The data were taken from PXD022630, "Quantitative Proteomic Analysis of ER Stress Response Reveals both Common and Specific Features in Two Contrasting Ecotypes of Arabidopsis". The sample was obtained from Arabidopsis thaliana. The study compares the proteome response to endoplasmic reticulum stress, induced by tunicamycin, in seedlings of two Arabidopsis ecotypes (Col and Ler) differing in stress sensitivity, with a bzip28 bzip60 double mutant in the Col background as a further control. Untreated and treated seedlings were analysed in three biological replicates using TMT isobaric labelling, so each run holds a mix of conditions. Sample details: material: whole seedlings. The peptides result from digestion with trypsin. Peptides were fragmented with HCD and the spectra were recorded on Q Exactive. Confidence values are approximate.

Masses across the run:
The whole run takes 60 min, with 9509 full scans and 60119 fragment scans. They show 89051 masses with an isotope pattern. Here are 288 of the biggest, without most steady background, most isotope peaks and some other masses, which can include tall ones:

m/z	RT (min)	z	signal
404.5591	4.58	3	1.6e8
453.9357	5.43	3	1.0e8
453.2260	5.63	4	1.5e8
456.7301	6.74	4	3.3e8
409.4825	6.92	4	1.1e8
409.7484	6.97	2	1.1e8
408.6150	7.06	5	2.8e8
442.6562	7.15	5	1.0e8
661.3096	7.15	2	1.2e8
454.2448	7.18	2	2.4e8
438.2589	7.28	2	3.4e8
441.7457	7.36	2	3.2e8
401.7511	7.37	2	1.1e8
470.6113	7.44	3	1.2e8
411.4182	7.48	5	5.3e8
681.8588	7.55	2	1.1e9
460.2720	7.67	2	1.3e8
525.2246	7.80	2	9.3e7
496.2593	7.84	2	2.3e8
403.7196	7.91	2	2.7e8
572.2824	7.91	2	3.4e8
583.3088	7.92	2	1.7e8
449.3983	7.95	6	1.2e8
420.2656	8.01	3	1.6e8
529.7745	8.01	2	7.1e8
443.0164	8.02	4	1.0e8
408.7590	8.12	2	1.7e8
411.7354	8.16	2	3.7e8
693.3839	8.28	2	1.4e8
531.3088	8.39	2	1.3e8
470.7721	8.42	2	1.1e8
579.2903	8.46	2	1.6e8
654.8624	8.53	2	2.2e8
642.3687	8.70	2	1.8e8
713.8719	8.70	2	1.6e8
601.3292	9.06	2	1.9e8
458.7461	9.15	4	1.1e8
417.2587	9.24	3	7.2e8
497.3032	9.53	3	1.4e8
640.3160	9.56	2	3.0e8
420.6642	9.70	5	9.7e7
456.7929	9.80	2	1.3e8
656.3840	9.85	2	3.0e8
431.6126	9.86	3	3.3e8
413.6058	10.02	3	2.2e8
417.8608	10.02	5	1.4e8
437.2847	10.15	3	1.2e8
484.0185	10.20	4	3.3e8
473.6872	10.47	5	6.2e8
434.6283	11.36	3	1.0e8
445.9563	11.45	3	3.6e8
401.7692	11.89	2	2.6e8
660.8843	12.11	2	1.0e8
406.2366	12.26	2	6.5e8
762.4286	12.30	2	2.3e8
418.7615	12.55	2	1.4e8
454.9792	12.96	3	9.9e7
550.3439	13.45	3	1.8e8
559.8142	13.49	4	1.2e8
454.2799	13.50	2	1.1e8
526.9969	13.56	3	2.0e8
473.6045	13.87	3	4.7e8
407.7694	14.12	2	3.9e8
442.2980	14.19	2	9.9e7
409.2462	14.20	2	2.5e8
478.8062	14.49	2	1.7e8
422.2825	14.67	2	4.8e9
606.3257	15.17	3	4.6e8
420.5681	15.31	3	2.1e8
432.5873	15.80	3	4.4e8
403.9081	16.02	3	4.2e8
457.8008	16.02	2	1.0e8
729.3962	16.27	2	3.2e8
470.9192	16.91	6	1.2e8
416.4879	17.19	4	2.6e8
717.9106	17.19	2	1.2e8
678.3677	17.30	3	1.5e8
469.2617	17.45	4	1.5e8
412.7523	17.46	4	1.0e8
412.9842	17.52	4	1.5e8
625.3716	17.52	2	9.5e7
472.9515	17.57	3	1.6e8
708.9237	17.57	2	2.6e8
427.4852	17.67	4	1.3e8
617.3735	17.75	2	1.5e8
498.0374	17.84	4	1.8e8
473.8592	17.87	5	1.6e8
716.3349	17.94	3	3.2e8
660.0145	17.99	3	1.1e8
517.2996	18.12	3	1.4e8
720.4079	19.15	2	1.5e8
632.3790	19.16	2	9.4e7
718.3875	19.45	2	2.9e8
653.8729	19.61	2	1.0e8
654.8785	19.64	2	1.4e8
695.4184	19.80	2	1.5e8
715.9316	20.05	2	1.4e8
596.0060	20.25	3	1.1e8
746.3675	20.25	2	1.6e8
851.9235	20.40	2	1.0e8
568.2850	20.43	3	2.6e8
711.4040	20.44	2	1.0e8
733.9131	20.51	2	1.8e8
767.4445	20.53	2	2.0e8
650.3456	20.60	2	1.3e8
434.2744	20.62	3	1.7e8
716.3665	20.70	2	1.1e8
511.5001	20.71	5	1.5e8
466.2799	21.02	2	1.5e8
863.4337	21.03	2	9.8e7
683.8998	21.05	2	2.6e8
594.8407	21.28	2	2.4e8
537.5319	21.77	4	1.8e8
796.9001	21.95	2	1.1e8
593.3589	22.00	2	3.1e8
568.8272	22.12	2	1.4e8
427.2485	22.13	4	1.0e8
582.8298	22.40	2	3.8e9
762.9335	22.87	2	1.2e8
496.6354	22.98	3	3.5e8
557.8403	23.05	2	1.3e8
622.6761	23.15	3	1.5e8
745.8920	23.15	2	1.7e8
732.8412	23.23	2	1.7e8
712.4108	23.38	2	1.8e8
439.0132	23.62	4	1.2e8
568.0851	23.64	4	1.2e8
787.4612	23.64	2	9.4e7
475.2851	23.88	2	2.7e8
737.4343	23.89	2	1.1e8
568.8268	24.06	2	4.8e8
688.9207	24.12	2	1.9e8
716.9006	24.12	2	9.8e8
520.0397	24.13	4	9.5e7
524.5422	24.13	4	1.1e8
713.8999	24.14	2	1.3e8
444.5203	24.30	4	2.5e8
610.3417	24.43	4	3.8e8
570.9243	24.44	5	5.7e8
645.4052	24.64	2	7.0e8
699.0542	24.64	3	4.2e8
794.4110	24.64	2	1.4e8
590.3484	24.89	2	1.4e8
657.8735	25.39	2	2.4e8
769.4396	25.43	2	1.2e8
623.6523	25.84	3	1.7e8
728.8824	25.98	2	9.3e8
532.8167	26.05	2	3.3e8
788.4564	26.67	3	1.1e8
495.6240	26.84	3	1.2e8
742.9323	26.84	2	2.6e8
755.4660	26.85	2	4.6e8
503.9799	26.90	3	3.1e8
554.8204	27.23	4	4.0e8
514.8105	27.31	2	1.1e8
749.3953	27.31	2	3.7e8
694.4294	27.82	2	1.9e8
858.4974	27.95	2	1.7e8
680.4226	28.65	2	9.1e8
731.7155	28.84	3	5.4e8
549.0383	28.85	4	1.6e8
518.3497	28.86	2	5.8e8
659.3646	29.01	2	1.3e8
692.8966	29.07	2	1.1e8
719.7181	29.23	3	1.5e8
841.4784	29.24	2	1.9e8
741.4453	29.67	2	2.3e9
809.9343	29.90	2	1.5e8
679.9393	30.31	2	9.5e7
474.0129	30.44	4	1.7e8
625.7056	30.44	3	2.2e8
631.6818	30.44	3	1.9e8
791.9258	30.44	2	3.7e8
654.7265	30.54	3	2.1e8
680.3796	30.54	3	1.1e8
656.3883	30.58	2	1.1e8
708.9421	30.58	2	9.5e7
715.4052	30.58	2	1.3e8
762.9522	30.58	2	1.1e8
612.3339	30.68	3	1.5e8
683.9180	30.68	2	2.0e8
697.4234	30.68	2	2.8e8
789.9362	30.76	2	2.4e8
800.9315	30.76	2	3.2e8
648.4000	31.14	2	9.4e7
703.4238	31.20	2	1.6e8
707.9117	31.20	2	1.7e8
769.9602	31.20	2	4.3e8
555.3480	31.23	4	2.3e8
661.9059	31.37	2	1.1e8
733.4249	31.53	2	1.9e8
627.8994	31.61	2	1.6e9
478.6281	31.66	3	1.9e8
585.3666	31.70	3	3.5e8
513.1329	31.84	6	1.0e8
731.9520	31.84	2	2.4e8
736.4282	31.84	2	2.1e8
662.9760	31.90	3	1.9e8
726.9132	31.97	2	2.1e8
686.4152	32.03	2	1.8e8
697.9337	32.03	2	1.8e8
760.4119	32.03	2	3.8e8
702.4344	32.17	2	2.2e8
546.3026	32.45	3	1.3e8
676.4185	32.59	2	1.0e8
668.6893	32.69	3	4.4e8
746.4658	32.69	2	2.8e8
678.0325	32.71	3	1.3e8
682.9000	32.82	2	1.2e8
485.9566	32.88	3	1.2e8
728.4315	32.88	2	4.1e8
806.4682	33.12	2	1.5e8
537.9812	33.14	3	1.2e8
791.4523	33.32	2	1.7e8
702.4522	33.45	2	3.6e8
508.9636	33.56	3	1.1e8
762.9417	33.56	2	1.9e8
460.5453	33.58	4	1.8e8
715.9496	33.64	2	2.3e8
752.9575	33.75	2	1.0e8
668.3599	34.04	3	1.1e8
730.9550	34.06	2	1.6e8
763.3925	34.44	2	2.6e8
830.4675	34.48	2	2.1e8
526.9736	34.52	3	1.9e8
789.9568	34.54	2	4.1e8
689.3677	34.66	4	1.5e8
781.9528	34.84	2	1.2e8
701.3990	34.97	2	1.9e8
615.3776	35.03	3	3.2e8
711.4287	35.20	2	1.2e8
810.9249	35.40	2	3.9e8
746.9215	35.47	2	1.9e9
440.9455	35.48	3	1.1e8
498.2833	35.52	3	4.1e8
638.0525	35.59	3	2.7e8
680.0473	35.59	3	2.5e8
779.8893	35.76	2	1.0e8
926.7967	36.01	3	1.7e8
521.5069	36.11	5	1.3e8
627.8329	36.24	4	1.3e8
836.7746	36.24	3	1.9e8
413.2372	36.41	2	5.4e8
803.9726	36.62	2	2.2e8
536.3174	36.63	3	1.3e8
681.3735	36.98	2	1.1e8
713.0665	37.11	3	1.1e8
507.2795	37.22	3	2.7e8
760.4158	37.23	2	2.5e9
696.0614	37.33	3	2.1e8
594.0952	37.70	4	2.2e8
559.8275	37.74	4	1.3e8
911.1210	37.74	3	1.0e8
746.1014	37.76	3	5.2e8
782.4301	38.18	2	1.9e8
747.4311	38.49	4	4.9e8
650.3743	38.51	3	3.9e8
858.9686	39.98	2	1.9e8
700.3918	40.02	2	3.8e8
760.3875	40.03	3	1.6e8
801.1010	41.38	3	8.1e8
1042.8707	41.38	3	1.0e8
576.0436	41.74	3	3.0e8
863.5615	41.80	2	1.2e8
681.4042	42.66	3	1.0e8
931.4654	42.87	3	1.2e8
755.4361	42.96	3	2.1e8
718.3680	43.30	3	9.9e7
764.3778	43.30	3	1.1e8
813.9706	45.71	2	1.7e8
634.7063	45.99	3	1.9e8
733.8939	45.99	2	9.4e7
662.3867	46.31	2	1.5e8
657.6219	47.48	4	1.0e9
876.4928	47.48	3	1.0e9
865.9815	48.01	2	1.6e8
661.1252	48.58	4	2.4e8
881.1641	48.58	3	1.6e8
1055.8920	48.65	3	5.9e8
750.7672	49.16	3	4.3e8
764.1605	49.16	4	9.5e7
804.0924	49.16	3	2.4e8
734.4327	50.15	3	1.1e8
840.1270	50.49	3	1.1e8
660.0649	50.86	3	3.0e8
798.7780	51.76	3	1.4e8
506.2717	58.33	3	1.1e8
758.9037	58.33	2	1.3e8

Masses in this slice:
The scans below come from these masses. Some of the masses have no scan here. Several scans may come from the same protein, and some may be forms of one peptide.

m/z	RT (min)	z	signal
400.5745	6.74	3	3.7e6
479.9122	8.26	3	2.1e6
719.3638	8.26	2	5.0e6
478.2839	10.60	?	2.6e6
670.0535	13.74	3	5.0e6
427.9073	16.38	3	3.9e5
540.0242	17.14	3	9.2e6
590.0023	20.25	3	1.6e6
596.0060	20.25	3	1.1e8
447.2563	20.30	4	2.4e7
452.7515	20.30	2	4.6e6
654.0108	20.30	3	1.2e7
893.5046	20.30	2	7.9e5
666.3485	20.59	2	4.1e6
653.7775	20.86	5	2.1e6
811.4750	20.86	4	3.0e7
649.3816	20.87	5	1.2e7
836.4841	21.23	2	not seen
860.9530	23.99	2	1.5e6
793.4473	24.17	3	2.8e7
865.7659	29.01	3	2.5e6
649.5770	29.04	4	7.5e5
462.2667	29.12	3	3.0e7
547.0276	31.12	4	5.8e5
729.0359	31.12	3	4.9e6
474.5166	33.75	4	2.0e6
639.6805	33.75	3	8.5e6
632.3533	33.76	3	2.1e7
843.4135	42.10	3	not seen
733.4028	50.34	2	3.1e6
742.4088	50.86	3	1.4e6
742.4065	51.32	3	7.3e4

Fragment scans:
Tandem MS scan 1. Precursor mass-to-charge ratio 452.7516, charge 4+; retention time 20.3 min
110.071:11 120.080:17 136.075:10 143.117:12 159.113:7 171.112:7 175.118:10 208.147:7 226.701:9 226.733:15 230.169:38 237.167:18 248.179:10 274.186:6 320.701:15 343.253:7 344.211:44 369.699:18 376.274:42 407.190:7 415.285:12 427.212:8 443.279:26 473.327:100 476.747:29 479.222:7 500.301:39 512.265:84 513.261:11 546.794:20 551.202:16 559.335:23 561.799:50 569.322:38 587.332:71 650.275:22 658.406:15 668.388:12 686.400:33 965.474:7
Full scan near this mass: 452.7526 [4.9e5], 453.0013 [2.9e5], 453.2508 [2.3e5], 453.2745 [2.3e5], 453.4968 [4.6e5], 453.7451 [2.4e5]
Ion assignments:
376.274 → y1
473.327 → y2
237.167 → y2^2
427.212 → y5^2
476.747 → y6^2
512.265 → y7^2
561.799 → y8^2
344.211 → b1
443.279 → b2
500.301 → b3
587.332 → b4
686.400 → b5
569.322 → b4-18
668.388 → b5-18
415.285 → a2
559.335 → a4
658.406 → a5
143.117 → internal VA-28
171.112 → internal VA
407.190 → internal VAVD[Cation:Na]
230.169 → cleaved tag
Potential peptides:
#1 [TMT6plex]-NVGSVVAVDQDPK[TMT6plex] + a sodium ion in place of a proton (+21.982 Da) (site open) | fairly high
Source protein: Photosystem I reaction center subunit IV A, chloroplastic (PSAE1, Q9S831) (or a close relative)

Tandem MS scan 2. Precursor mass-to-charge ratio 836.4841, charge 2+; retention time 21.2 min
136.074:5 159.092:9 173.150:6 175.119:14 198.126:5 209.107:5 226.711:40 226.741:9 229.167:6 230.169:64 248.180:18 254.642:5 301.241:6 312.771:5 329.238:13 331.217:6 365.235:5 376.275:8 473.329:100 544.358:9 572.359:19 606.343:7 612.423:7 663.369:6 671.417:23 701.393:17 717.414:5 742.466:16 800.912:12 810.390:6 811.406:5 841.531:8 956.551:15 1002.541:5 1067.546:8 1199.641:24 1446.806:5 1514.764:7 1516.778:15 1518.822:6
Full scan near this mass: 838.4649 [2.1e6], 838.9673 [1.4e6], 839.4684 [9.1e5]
Ion assignments:
376.275 → y1
473.329 → y2
329.238 → b1
572.359 → b4
742.466 → b6
841.531 → b7
956.551 → b8
1199.641 → b10
663.369 → y11-18^2
301.241 → a1
544.358 → a4
230.169 → cleaved tag
Potential peptides:
#1 [TMT6plex]-VGSVVAVDQDPK[TMT6plex] | high
Source protein: Photosystem I reaction center subunit IV A, chloroplastic (PSAE1, Q9S831) (or a close relative)

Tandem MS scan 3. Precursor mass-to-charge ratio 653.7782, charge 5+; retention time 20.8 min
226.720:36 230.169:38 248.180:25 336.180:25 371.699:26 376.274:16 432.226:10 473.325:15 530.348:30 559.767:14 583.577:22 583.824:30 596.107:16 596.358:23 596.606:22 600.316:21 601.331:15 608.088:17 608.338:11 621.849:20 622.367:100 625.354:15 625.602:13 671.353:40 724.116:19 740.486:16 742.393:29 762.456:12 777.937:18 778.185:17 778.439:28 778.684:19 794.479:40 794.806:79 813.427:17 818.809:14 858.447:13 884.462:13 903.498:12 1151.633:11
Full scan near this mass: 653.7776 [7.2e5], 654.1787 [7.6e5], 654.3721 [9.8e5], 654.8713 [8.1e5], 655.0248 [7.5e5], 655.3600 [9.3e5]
Ion assignments:
376.274 → y1
473.325 → y2
530.348 → y3
740.486 → y5
794.479 → y17^3
432.226 → b2
600.316 → b4
671.353 → b5
742.393 → b6
813.427 → b7
884.462 → b8
230.169 → cleaved tag
794.806 → y17^3 M+1
Potential peptides:
#1 [TMT6plex]-DSPAAAAAPDGATATK[TMT6plex]PK[TMT6plex]PPPIGPK[TMT6plex] and a sodium ion in place of a proton (+21.982 Da), position not fixed by the fragments | low
Source protein: Photosystem I reaction center subunit IV A, chloroplastic (PSAE1, Q9S831), if the peptide is right

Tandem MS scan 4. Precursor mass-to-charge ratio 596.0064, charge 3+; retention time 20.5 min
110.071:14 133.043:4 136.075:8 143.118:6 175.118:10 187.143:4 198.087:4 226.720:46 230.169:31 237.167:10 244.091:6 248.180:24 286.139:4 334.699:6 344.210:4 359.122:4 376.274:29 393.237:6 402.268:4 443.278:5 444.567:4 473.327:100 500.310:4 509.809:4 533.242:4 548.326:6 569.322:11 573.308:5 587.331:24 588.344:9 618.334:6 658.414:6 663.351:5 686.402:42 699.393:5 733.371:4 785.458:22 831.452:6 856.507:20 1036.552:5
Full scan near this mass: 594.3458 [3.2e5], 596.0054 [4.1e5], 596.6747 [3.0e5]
Relative to scan 1, this peptide measures about 21.98 Da lighter. The peaks in common include scan 1's b1, b2, b3, b4, b5, y1, y2 and y2^2.
Ion assignments:
376.274 → y1
473.327 → y2
237.167 → y2^2
588.344 → y3
831.452 → y5
344.210 → b1
443.278 → b2
500.310 → b3
587.331 → b4
686.402 → b5
785.458 → b6
856.507 → b7
699.393 → y4-17
569.322 → b4-18
658.414 → a5
244.091 → internal DQ
286.139 → internal AVD
359.122 → internal DQD
230.169 → cleaved tag
Potential peptides:
#1 [TMT6plex]-NVGSVVAVDQDPK[TMT6plex] | high
Source protein: Photosystem I reaction center subunit IV A, chloroplastic (PSAE1, Q9S831) (or a close relative)

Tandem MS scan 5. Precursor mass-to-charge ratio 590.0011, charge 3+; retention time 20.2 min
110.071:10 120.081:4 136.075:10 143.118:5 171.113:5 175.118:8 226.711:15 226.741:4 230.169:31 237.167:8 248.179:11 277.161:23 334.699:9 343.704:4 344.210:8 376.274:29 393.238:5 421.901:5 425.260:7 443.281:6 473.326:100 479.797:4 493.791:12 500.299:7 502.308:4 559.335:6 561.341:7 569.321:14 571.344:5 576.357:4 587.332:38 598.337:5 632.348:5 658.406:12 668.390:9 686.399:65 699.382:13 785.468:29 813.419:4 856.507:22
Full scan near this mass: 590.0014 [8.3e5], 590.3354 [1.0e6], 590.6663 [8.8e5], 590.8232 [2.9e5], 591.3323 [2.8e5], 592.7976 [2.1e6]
Compared with scan 4, the neutral mass is about 18.02 Da lighter. Recurring here: scan 4's b3, b4, b5, b6, b7, y1, y2 and y2^2. Moved by the same mass: that scan's y5 to 813.419.
Ion assignments:
376.274 → y1
473.326 → y2
237.167 → y2^2
813.419 → y5
344.210 → b1
443.281 → b2
500.299 → b3
587.332 → b4
686.399 → b5
785.468 → b6
856.507 → b7
699.382 → y4-17
569.321 → b4-18
668.390 → b5-18
559.335 → a4
658.406 → a5
143.118 → internal VA-28
171.113 → internal VA
230.169 → cleaved tag
Potential peptides:
#1 [TMT6plex]-NVGSVVAVD[Dehydrated]QDPK[TMT6plex] | medium
#2 [TMT6plex]-NVGSVVAVDQD[Dehydrated]PK[TMT6plex] | very low
Source protein: Photosystem I reaction center subunit IV A, chloroplastic (PSAE1, Q9S831) (or a close relative)

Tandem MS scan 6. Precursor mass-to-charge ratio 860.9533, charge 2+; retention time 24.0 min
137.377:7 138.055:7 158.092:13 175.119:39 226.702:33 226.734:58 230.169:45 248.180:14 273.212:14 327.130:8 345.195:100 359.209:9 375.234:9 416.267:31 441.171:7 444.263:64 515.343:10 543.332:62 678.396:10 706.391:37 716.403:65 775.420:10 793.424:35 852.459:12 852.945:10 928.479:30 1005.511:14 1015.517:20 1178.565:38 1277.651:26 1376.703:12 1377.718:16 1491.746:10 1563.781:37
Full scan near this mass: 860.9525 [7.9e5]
Ion assignments:
175.119 → y1
375.234 → y3
716.403 → y6
928.479 → y8
1015.517 → y9
1178.565 → y10
1277.651 → y11
1376.703 → y12
345.195 → b1
444.263 → b2
543.332 → b3
706.391 → b4
793.424 → b5
1005.511 → b7
158.092 → y1-17
775.420 → b5-18
416.267 → a2
515.343 → a3
678.396 → a4
852.459 → prec-17^2
327.130 → internal PDN
441.171 → internal PDNN
230.169 → cleaved tag
1377.718 → y12 M+1
Potential peptides:
#1 [TMT6plex]-DVVYSPDNNLSLR | high
Source protein: Probable carboxylesterase 13 (CXE13, Q9SMM9)

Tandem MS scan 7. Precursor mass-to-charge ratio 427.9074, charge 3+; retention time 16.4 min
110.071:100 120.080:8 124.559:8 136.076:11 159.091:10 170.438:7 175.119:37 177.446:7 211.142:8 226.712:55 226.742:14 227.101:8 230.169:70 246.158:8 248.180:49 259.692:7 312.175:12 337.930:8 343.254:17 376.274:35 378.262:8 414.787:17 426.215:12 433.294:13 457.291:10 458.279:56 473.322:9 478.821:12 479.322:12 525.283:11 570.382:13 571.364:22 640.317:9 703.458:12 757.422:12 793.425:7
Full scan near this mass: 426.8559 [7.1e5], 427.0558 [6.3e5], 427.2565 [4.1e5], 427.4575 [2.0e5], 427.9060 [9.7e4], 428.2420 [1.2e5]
Ion assignments:
175.119 → y1
312.175 → y2
426.215 → y3
525.283 → y4
640.317 → y5
343.254 → b1
458.279 → b2
571.364 → b3
757.422 → b5
110.071 → immonium H
230.169 → cleaved tag
Potential peptides:
#1 [TMT6plex]-LDLADVNHR | high
Source protein: Regulatory protein NPR1 (NPR1, P93002)

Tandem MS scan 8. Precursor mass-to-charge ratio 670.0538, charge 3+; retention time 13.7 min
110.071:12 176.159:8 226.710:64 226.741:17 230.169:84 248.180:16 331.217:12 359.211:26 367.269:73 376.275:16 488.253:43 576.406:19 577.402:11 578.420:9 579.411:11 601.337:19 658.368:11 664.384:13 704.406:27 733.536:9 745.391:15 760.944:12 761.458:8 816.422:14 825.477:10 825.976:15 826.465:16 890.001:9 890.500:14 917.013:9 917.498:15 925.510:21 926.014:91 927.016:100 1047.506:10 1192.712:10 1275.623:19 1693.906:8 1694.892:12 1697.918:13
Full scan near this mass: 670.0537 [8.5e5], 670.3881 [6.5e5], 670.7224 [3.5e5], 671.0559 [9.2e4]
Ion assignments:
376.275 → y1
733.536 → y2
367.269 → y2^2
1192.712 → y7
704.406 → y10^2
760.944 → y11^2
825.477 → y12^2
359.211 → b1
488.253 → b2
601.337 → b3
658.368 → b4
745.391 → b5
816.422 → b6
1047.506 → b9
1275.623 → b11
331.217 → a1
664.384 → prec-17^3
230.169 → cleaved tag
761.458 → y11^2 M+1
825.976 → y12^2 M+1
826.465 → y12^2 M+2
Potential peptides:
#1 [TMT6plex]-EEIGSASSGIDK[TMT6plex]K[TMT6plex] | high
Source protein: 6-phosphogluconate dehydrogenase, decarboxylating 1, chloroplastic (PGD1, Q9SH69)

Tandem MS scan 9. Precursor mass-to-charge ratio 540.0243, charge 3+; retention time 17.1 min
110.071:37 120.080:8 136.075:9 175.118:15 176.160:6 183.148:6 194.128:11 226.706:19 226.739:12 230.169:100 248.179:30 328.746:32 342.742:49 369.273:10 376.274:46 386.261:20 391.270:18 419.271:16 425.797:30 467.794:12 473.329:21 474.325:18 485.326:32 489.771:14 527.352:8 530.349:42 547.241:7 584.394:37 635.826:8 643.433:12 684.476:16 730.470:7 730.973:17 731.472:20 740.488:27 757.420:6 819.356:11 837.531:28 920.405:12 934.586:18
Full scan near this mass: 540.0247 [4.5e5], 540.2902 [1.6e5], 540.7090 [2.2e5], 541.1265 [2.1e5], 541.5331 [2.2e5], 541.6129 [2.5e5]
Ion assignments:
376.274 → y1
473.329 → y2
530.349 → y3
643.433 → y4
740.488 → y5
837.531 → y6
419.271 → y6^2
934.586 → y7
467.794 → y7^2
684.476 → b2
342.742 → b2^2
391.270 → b3^2
230.169 → cleaved tag
Potential peptides:
#1 [TMT6plex]-PK[TMT6plex]PPPIGPK[TMT6plex] | high
Source protein: Photosystem I reaction center subunit IV A, chloroplastic (PSAE1, Q9S831)

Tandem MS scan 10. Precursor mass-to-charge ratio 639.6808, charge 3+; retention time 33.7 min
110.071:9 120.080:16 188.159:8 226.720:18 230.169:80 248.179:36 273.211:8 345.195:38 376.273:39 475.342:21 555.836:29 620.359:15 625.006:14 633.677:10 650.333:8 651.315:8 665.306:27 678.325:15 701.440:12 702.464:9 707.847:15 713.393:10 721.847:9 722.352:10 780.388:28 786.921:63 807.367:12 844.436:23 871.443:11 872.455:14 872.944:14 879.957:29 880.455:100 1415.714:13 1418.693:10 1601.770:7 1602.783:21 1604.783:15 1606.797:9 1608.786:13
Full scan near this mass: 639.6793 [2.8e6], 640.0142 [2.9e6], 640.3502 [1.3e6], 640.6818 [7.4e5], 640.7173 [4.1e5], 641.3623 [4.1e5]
Ion assignments: none made
Potential peptides: none found

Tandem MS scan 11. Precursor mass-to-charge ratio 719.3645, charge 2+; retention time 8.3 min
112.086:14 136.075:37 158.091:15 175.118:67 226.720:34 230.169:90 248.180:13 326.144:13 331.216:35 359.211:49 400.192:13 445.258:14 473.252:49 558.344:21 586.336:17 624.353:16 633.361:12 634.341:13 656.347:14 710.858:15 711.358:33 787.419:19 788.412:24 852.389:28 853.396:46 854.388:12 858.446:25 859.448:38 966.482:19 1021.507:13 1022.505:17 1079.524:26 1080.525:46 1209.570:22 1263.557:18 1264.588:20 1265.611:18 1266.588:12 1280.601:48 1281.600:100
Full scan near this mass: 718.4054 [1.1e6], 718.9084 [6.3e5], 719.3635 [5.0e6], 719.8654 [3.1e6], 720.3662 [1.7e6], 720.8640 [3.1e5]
Ion assignments:
175.118 → y1
852.389 → y9
1079.524 → y11
359.211 → b1
473.252 → b2
586.336 → b3
858.446 → b7
1021.507 → b8
158.091 → y1-17
400.192 → y4-17
331.216 → a1
445.258 → a2
558.344 → a3
112.086 → immonium R-17
136.075 → immonium Y
230.169 → cleaved tag
Potential peptides:
#1 [TMT6plex]-ENIGGSAYGGQR | high
Source protein: Lung seven transmembrane receptor family protein (At1g72480, Q9C9E6)

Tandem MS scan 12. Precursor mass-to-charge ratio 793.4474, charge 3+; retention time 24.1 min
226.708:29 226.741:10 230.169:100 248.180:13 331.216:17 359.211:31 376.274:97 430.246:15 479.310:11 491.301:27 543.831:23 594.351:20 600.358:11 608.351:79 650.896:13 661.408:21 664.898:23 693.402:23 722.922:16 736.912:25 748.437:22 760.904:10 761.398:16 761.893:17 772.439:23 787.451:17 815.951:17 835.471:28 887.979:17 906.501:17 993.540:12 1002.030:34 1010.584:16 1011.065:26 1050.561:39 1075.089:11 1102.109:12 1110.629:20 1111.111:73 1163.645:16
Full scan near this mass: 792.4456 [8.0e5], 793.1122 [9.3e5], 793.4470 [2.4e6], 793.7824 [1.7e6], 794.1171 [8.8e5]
Ion assignments:
376.274 → y1
491.301 → y2
661.408 → y4
748.437 → y5
835.471 → y6
906.501 → y7
993.540 → y8
1050.561 → y9
1163.645 → y10
359.211 → b1
430.246 → b2
600.358 → b4
479.310 → b5^2
543.831 → b6^2
608.351 → b7^2
664.898 → b8^2
693.402 → b9^2
736.912 → b10^2
772.439 → b11^2
815.951 → b12^2
887.979 → b14^2
1002.030 → b16^2
787.451 → prec-18^3
230.169 → cleaved tag
Potential peptides:
#1 [TMT6plex]-EAGLK[TMT6plex]EEIGSASSGIDK[TMT6plex] | high
Source protein: 6-phosphogluconate dehydrogenase, decarboxylating 1, chloroplastic (PGD1, Q9SH69)

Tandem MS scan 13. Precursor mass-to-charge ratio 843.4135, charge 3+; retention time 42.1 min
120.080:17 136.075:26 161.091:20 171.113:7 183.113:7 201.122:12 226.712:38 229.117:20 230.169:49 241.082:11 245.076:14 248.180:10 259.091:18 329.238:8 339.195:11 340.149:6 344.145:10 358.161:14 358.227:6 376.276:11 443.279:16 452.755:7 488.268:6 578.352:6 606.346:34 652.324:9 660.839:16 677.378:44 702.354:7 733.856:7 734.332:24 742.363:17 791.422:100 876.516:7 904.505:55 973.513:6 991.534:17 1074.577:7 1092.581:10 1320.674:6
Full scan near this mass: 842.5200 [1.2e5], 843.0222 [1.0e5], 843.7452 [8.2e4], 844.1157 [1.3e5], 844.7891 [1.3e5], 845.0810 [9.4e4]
Ion assignments:
161.091 → y2
329.238 → b1
443.279 → b2
606.346 → b3
677.378 → b4
791.422 → b5
904.505 → b6
991.534 → b7
1092.581 → b8
1320.674 → b10
1074.577 → b8-18
578.352 → a3
876.516 → a6
171.113 → internal VA
183.113 → internal IS-18
201.122 → internal IS
229.117 → internal LD
241.082 → internal EE-18
245.076 → internal DE
259.091 → internal EE
340.149 → internal LDE-18
344.145 → internal DEV
358.161 → internal LDE
136.075 → immonium Y
230.169 → cleaved tag
Potential peptides:
#1 [TMT6plex]-VNYANISTNNYALDEVEEVAA | high
Source protein: Photosystem I reaction center subunit IV A, chloroplastic (PSAE1, Q9S831)

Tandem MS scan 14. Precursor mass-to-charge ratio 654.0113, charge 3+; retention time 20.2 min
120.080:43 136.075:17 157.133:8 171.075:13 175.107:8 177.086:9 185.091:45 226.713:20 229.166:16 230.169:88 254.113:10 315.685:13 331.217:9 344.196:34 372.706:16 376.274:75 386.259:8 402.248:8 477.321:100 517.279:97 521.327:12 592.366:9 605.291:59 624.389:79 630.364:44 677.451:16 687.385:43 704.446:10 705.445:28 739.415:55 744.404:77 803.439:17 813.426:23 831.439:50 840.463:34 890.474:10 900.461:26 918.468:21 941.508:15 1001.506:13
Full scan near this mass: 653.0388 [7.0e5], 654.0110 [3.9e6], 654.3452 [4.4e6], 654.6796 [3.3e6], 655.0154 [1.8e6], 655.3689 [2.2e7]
Ion assignments:
376.274 → y1
477.321 → y2
624.389 → y3
739.415 → y4
840.463 → y5
941.508 → y6
331.217 → b1
402.248 → b2
517.279 → b3
630.364 → b4
687.385 → b5
744.404 → b6
831.439 → b7
918.468 → b8
813.426 → b7-18
900.461 → b8-18
1001.506 → b9-18
803.439 → a7
890.474 → a8
120.080 → immonium F
230.169 → cleaved tag
Potential peptides:
#1 [TMT6plex]-TADLGGSSTTTDFTK[TMT6plex] | high
Source protein: Isocitrate dehydrogenase [NAD] catalytic subunit 6, mitochondrial (IDH6, Q8LG77)

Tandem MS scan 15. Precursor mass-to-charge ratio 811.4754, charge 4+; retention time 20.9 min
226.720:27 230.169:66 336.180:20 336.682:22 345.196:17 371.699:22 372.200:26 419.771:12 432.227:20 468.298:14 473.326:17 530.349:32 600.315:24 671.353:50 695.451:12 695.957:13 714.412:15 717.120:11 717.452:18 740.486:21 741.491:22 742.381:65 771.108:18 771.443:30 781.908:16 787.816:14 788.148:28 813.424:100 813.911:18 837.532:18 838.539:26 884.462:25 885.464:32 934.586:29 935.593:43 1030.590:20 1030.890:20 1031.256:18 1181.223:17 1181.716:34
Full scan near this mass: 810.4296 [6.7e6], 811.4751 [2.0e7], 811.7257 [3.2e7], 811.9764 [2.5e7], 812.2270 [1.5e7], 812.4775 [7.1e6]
Relative to scan 9, the neutral mass is about 1624.82 Da heavier. The peaks in common include scan 9's y2, y3, y5, y6 and y7.
Ion assignments:
473.326 → y2
530.349 → y3
740.486 → y5
837.532 → y6
934.586 → y7
345.196 → b1
432.227 → b2
600.315 → b4
671.353 → b5
742.381 → b6
813.424 → b7
884.462 → b8
230.169 → cleaved tag
Potential peptides:
#1 [TMT6plex]-DSPAAAAAPDGATATK[TMT6plex]PK[TMT6plex]PPPIGPK[TMT6plex] | high
Source protein: Photosystem I reaction center subunit IV A, chloroplastic (PSAE1, Q9S831)

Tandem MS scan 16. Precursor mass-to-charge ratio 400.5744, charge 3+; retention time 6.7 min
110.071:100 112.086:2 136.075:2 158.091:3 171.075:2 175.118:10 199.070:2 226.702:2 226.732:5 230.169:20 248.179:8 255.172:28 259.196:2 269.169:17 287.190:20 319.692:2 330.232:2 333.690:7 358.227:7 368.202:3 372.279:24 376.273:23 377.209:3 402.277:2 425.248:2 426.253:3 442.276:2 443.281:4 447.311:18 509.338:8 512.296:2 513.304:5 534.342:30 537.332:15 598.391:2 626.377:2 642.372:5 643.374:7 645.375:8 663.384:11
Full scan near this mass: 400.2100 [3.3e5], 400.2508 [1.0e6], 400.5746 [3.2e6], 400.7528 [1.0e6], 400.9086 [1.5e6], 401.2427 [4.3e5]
Ion assignments:
376.273 → y1
447.311 → y2
534.342 → y3
663.384 → y4
287.190 → b1
537.332 → b3
269.169 → b3^2
333.690 → b4^2
377.209 → b5^2
645.375 → y4-18
368.202 → b5-18^2
259.196 → a1
372.279 → a2
509.338 → a3
110.071 → immonium H
230.169 → cleaved tag
Potential peptides:
#1 [TMT6plex]-GLHESAK[TMT6plex] | high
Source protein: Small ribosomal subunit protein eS12y (RPS12C, Q9SKZ3)

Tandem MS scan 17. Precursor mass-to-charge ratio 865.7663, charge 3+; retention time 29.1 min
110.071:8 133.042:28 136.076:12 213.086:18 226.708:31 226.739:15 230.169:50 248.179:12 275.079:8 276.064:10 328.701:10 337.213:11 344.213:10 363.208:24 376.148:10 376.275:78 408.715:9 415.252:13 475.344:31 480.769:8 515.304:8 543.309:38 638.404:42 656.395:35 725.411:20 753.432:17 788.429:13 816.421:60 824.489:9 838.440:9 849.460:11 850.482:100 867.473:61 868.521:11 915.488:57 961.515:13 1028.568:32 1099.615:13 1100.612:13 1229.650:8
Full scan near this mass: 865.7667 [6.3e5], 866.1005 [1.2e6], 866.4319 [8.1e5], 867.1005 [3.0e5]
Ion assignments:
376.275 → y1
475.344 → y2
638.404 → y3
753.432 → y4
850.482 → y5
344.213 → b1
415.252 → b2
543.309 → b3
656.395 → b4
816.421 → b5
915.488 → b6
1028.568 → b7
1099.615 → b8
961.515 → y6-17
480.769 → y6-18^2
515.304 → a3
788.429 → a5
213.086 → internal PD
275.079 → internal C[Carbamidomethyl]N
276.064 → internal DC[Carbamidomethyl]
376.148 → internal PDY
133.042 → immonium C(cam)
136.076 → immonium Y
230.169 → cleaved tag
1100.612 → b8 M+1
Potential peptides:
#1 [TMT6plex]-NAQLC[Carbamidomethyl]VLAEDC[Carbamidomethyl]NQPDYVK[TMT6plex] | high
Source protein: Small ribosomal subunit protein eS12y (RPS12C, Q9SKZ3)

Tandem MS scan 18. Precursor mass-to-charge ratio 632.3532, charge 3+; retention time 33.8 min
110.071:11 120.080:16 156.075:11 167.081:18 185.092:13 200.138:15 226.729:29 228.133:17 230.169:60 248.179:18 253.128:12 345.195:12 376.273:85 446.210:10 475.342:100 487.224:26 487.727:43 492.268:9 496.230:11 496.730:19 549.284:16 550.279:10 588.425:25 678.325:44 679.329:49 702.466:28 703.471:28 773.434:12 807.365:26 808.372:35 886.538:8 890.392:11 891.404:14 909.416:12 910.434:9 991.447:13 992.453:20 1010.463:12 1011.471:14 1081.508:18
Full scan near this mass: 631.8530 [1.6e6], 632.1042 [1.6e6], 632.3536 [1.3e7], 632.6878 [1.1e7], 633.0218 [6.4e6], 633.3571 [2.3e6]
Ion assignments:
376.273 → y1
475.342 → y2
588.425 → y3
702.466 → y4
345.195 → b1
492.268 → b2
549.284 → b3
678.325 → b4
807.365 → b5
991.447 → b7-18
200.138 → internal LN-28
228.133 → internal LN
120.080 → immonium F
230.169 → cleaved tag
550.279 → b3 M+1
Potential peptides:
#1 [TMT6plex]-DFGEETTALNIVK[TMT6plex] | high
Source protein: Small ribosomal subunit protein eS12y (RPS12C, Q9SKZ3)

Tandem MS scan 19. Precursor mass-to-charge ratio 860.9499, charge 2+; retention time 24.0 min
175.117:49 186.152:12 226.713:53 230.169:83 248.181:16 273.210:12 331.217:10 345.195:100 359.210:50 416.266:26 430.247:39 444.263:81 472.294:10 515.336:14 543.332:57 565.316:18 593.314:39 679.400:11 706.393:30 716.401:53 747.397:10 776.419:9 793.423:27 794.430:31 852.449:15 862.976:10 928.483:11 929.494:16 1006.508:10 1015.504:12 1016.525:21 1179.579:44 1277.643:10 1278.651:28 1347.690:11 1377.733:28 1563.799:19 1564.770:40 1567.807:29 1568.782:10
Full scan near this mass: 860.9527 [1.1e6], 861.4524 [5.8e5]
Same precursor as scan 6 and at about the same time. Shared peaks include that scan's b3, b4, b5, y1, y6, y8, y9 and y11.
Ion assignments:
175.117 → y1
716.401 → y6
928.483 → y8
1015.504 → y9
1277.643 → y11
345.195 → b1
444.263 → b2
543.332 → b3
706.393 → b4
793.423 → b5
416.266 → a2
515.336 → a3
230.169 → cleaved tag
Potential peptides:
#1 [TMT6plex]-DVVYSPDNNLSLR | high
Source protein: Probable carboxylesterase 13 (CXE13, Q9SMM9)

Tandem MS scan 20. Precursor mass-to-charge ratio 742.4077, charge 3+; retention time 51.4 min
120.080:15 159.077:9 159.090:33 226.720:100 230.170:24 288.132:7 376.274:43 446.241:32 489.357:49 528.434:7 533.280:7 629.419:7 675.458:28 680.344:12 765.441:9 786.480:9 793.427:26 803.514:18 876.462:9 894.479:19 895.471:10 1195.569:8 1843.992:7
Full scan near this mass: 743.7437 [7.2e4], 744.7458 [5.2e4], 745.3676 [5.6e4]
Ion assignments:
376.274 → y1
489.357 → y2
675.458 → y4
803.514 → y5
446.241 → b2
533.280 → b3
680.344 → b4
793.427 → b5
894.479 → b6
1195.569 → b8
786.480 → y5-17
876.462 → b6-18
765.441 → a5
288.132 → internal TW
120.080 → immonium F
159.090 → immonium W
230.170 → cleaved tag
895.471 → b6 M+1
Potential peptides:
#1 [TMT6plex]-TN[Deamidated]SFLTWDNLQSVLK[TMT6plex] | high
Source protein: Isocitrate dehydrogenase [NAD] catalytic subunit 6, mitochondrial (IDH6, Q8LG77)

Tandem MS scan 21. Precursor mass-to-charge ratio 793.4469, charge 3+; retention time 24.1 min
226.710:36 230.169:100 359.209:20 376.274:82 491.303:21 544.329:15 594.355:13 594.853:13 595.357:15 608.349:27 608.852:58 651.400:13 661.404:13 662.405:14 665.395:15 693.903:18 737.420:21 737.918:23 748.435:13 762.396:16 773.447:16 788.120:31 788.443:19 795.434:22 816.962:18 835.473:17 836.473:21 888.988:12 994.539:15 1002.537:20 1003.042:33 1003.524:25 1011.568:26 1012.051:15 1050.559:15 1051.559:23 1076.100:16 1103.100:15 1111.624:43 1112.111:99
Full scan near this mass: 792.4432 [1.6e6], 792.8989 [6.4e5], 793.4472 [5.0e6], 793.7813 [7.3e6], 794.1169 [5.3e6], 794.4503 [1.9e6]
Same precursor as scan 12 and at about the same time. The peaks in common include scan 12's b1, b7^2, y1, y2, y4, y5, y6 and y9.
Ion assignments:
376.274 → y1
491.303 → y2
661.404 → y4
748.435 → y5
835.473 → y6
1050.559 → y9
359.209 → b1
608.349 → b7^2
230.169 → cleaved tag
Potential peptides:
#1 [TMT6plex]-EAGLK[TMT6plex]EEIGSASSGIDK[TMT6plex] | high
Source protein: 6-phosphogluconate dehydrogenase, decarboxylating 1, chloroplastic (PGD1, Q9SH69)

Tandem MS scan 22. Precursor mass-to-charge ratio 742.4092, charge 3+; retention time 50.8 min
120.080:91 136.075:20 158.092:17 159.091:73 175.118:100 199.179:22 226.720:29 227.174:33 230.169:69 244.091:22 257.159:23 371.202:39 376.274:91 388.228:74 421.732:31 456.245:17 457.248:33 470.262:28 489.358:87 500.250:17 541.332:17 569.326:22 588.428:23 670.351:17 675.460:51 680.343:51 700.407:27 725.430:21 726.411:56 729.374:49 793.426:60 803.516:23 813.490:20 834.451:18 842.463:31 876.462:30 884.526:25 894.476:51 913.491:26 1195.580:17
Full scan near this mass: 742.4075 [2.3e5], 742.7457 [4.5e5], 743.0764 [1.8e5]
Same precursor as scan 20. Recurring here: that scan's b4, b5, b6, b8, y1, y2, y4 and y5.
Ion assignments:
376.274 → y1
489.358 → y2
588.428 → y3
675.460 → y4
803.516 → y5
680.343 → b4
793.426 → b5
894.476 → b6
1195.580 → b8
876.462 → b6-18
120.080 → immonium F
159.091 → immonium W
230.169 → cleaved tag
Potential peptides:
#1 [TMT6plex]-TN[Deamidated]SFLTWDNLQSVLK[TMT6plex] | fairly high
Source protein: Isocitrate dehydrogenase [NAD] catalytic subunit 6, mitochondrial (IDH6, Q8LG77)

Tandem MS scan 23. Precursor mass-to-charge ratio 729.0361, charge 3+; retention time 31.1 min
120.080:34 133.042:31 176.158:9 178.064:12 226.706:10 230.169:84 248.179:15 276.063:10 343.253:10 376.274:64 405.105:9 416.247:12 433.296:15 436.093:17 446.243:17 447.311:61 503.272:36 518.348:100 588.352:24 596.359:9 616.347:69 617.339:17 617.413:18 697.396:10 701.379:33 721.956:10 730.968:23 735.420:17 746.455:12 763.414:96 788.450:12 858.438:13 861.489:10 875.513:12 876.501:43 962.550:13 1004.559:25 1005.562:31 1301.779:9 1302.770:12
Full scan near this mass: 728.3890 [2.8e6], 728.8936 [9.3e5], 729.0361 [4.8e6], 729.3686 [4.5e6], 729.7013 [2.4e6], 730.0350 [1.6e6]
Ion assignments:
376.274 → y1
447.311 → y2
518.348 → y3
617.413 → y4
746.455 → y5
861.489 → y6
446.243 → b2
616.347 → b4
763.414 → b5
876.501 → b6
1004.559 → b7
588.352 → a4
735.420 → a5
276.063 → internal C[Carbamidomethyl]D
405.105 → internal C[Carbamidomethyl]DE
436.093 → internal C[Carbamidomethyl]C[Carbamidomethyl]D
120.080 → immonium F
133.042 → immonium C(cam)
230.169 → cleaved tag
1005.562 → b7 M+1
Potential peptides:
#1 [TMT6plex]-TDGLFLQC[Carbamidomethyl]C[Carbamidomethyl]DEVAAK[TMT6plex] | high
Source protein: Isocitrate dehydrogenase [NAD] catalytic subunit 6, mitochondrial (IDH6, Q8LG77)

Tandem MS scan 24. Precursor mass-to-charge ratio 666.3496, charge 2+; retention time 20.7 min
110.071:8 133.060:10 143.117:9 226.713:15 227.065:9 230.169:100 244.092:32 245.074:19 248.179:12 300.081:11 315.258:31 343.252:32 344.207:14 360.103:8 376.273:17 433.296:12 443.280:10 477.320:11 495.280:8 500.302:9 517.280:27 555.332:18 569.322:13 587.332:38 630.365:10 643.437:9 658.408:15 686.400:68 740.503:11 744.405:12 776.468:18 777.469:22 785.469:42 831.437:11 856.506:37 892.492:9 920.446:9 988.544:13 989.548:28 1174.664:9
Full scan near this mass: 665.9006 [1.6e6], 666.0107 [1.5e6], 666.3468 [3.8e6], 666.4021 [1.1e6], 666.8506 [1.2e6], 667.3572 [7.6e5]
Relative to scan 4, this peptide measures about 454.31 Da lighter. Recurring here: scan 4's b2, b3, b4, b5, b6 and b7.
Ion assignments:
443.280 → b2
500.302 → b3
587.332 → b4
686.400 → b5
785.469 → b6
856.506 → b7
244.092 → y2-18
245.074 → y2-17
360.103 → y3-17
569.322 → b4-18
658.408 → a5
230.169 → cleaved tag
Potential peptides:
#1 [TMT6plex]-NVGSVVAVDQD | high
Source protein: Photosystem I reaction center subunit IV A, chloroplastic (PSAE1, Q9S831) (or a close relative)

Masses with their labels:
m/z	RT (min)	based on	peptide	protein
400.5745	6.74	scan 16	[TMT6plex]-GLHESAK[TMT6plex]	RPS12C
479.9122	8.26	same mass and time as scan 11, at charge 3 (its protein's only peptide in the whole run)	[TMT6plex]-ENIGGSAYGGQR	Lung seven transmembrane receptor family protein (Q9C9E6) (rests on one peptide)
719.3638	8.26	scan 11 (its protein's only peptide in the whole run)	[TMT6plex]-ENIGGSAYGGQR	Lung seven transmembrane receptor family protein (Q9C9E6) (rests on one peptide)
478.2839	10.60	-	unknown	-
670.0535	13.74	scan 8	[TMT6plex]-EEIGSASSGIDK[TMT6plex]K[TMT6plex]	PGD1
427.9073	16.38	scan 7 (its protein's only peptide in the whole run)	[TMT6plex]-LDLADVNHR	NPR1 (rests on one peptide)
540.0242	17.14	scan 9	[TMT6plex]-PK[TMT6plex]PPPIGPK[TMT6plex]	PSAE1
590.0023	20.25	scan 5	[TMT6plex]-NVGSVVAVD[Dehydrated]QDPK[TMT6plex] (site uncertain)	PSAE1 (or a close relative)
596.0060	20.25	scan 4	[TMT6plex]-NVGSVVAVDQDPK[TMT6plex]	PSAE1 (or a close relative)
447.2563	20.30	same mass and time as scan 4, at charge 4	[TMT6plex]-NVGSVVAVDQDPK[TMT6plex]	PSAE1 (or a close relative)
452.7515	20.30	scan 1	[TMT6plex]-NVGSVVAVDQDPK[TMT6plex] with a sodium ion in place of a proton (+21.982 Da) (unlocalised)	PSAE1 (or a close relative)
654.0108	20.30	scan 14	[TMT6plex]-TADLGGSSTTTDFTK[TMT6plex]	IDH6
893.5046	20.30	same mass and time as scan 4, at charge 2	[TMT6plex]-NVGSVVAVDQDPK[TMT6plex]	PSAE1 (or a close relative)
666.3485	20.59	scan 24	[TMT6plex]-NVGSVVAVDQD	PSAE1 (or a close relative)
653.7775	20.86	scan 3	[TMT6plex]-DSPAAAAAPDGATATK[TMT6plex]PK[TMT6plex]PPPIGPK[TMT6plex] with a sodium ion in place of a proton (+21.982 Da); the site is not settled (only a guess)	PSAE1, if the peptide is right
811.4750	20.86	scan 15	[TMT6plex]-DSPAAAAAPDGATATK[TMT6plex]PK[TMT6plex]PPPIGPK[TMT6plex]	PSAE1
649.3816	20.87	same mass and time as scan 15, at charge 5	[TMT6plex]-DSPAAAAAPDGATATK[TMT6plex]PK[TMT6plex]PPPIGPK[TMT6plex]	PSAE1
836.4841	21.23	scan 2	[TMT6plex]-VGSVVAVDQDPK[TMT6plex]	PSAE1 (or a close relative)
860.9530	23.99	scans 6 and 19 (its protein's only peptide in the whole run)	[TMT6plex]-DVVYSPDNNLSLR	CXE13 (rests on one peptide)
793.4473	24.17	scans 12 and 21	[TMT6plex]-EAGLK[TMT6plex]EEIGSASSGIDK[TMT6plex]	PGD1
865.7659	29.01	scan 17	[TMT6plex]-NAQLC[Carbamidomethyl]VLAEDC[Carbamidomethyl]NQPDYVK[TMT6plex]	RPS12C
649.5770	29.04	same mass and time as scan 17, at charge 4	[TMT6plex]-NAQLC[Carbamidomethyl]VLAEDC[Carbamidomethyl]NQPDYVK[TMT6plex]	RPS12C
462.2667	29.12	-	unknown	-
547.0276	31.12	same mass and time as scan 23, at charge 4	[TMT6plex]-TDGLFLQC[Carbamidomethyl]C[Carbamidomethyl]DEVAAK[TMT6plex]	IDH6
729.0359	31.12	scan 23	[TMT6plex]-TDGLFLQC[Carbamidomethyl]C[Carbamidomethyl]DEVAAK[TMT6plex]	IDH6
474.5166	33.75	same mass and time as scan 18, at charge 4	[TMT6plex]-DFGEETTALNIVK[TMT6plex]	RPS12C
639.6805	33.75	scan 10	unknown	-
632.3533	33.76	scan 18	[TMT6plex]-DFGEETTALNIVK[TMT6plex]	RPS12C
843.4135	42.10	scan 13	[TMT6plex]-VNYANISTNNYALDEVEEVAA	PSAE1
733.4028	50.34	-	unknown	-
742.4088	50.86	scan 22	[TMT6plex]-TN[Deamidated]SFLTWDNLQSVLK[TMT6plex]	IDH6
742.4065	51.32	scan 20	[TMT6plex]-TN[Deamidated]SFLTWDNLQSVLK[TMT6plex]	IDH6

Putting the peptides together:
- Scans 1, 2, 4, 5, 9, 13, 15 and 24: 6 peptides of Photosystem I reaction center subunit IV A, chloroplastic (PSAE1, Q9S831). These scans cover residues 58-82, 99-111 and 123-143 of its 143 residues. 3 of the peptides could also come from a close relative. Scan 3 may belong here too.
- Scans 8, 12 and 21: 2 peptides of 6-phosphogluconate dehydrogenase, decarboxylating 1, chloroplastic (PGD1, Q9SH69). These scans cover residues 311-328 of its 487 residues.
- Scans 14, 20, 22 and 23: 3 peptides of Isocitrate dehydrogenase [NAD] catalytic subunit 6, mitochondrial (IDH6, Q8LG77). These scans cover residues 88-102, 219-233 and 354-368 of its 374 residues.
- Scans 16, 17 and 18: 3 peptides of Small ribosomal subunit protein eS12y (RPS12C, Q9SKZ3). These scans cover residues 47-53, 59-76 and 126-138 of its 144 residues.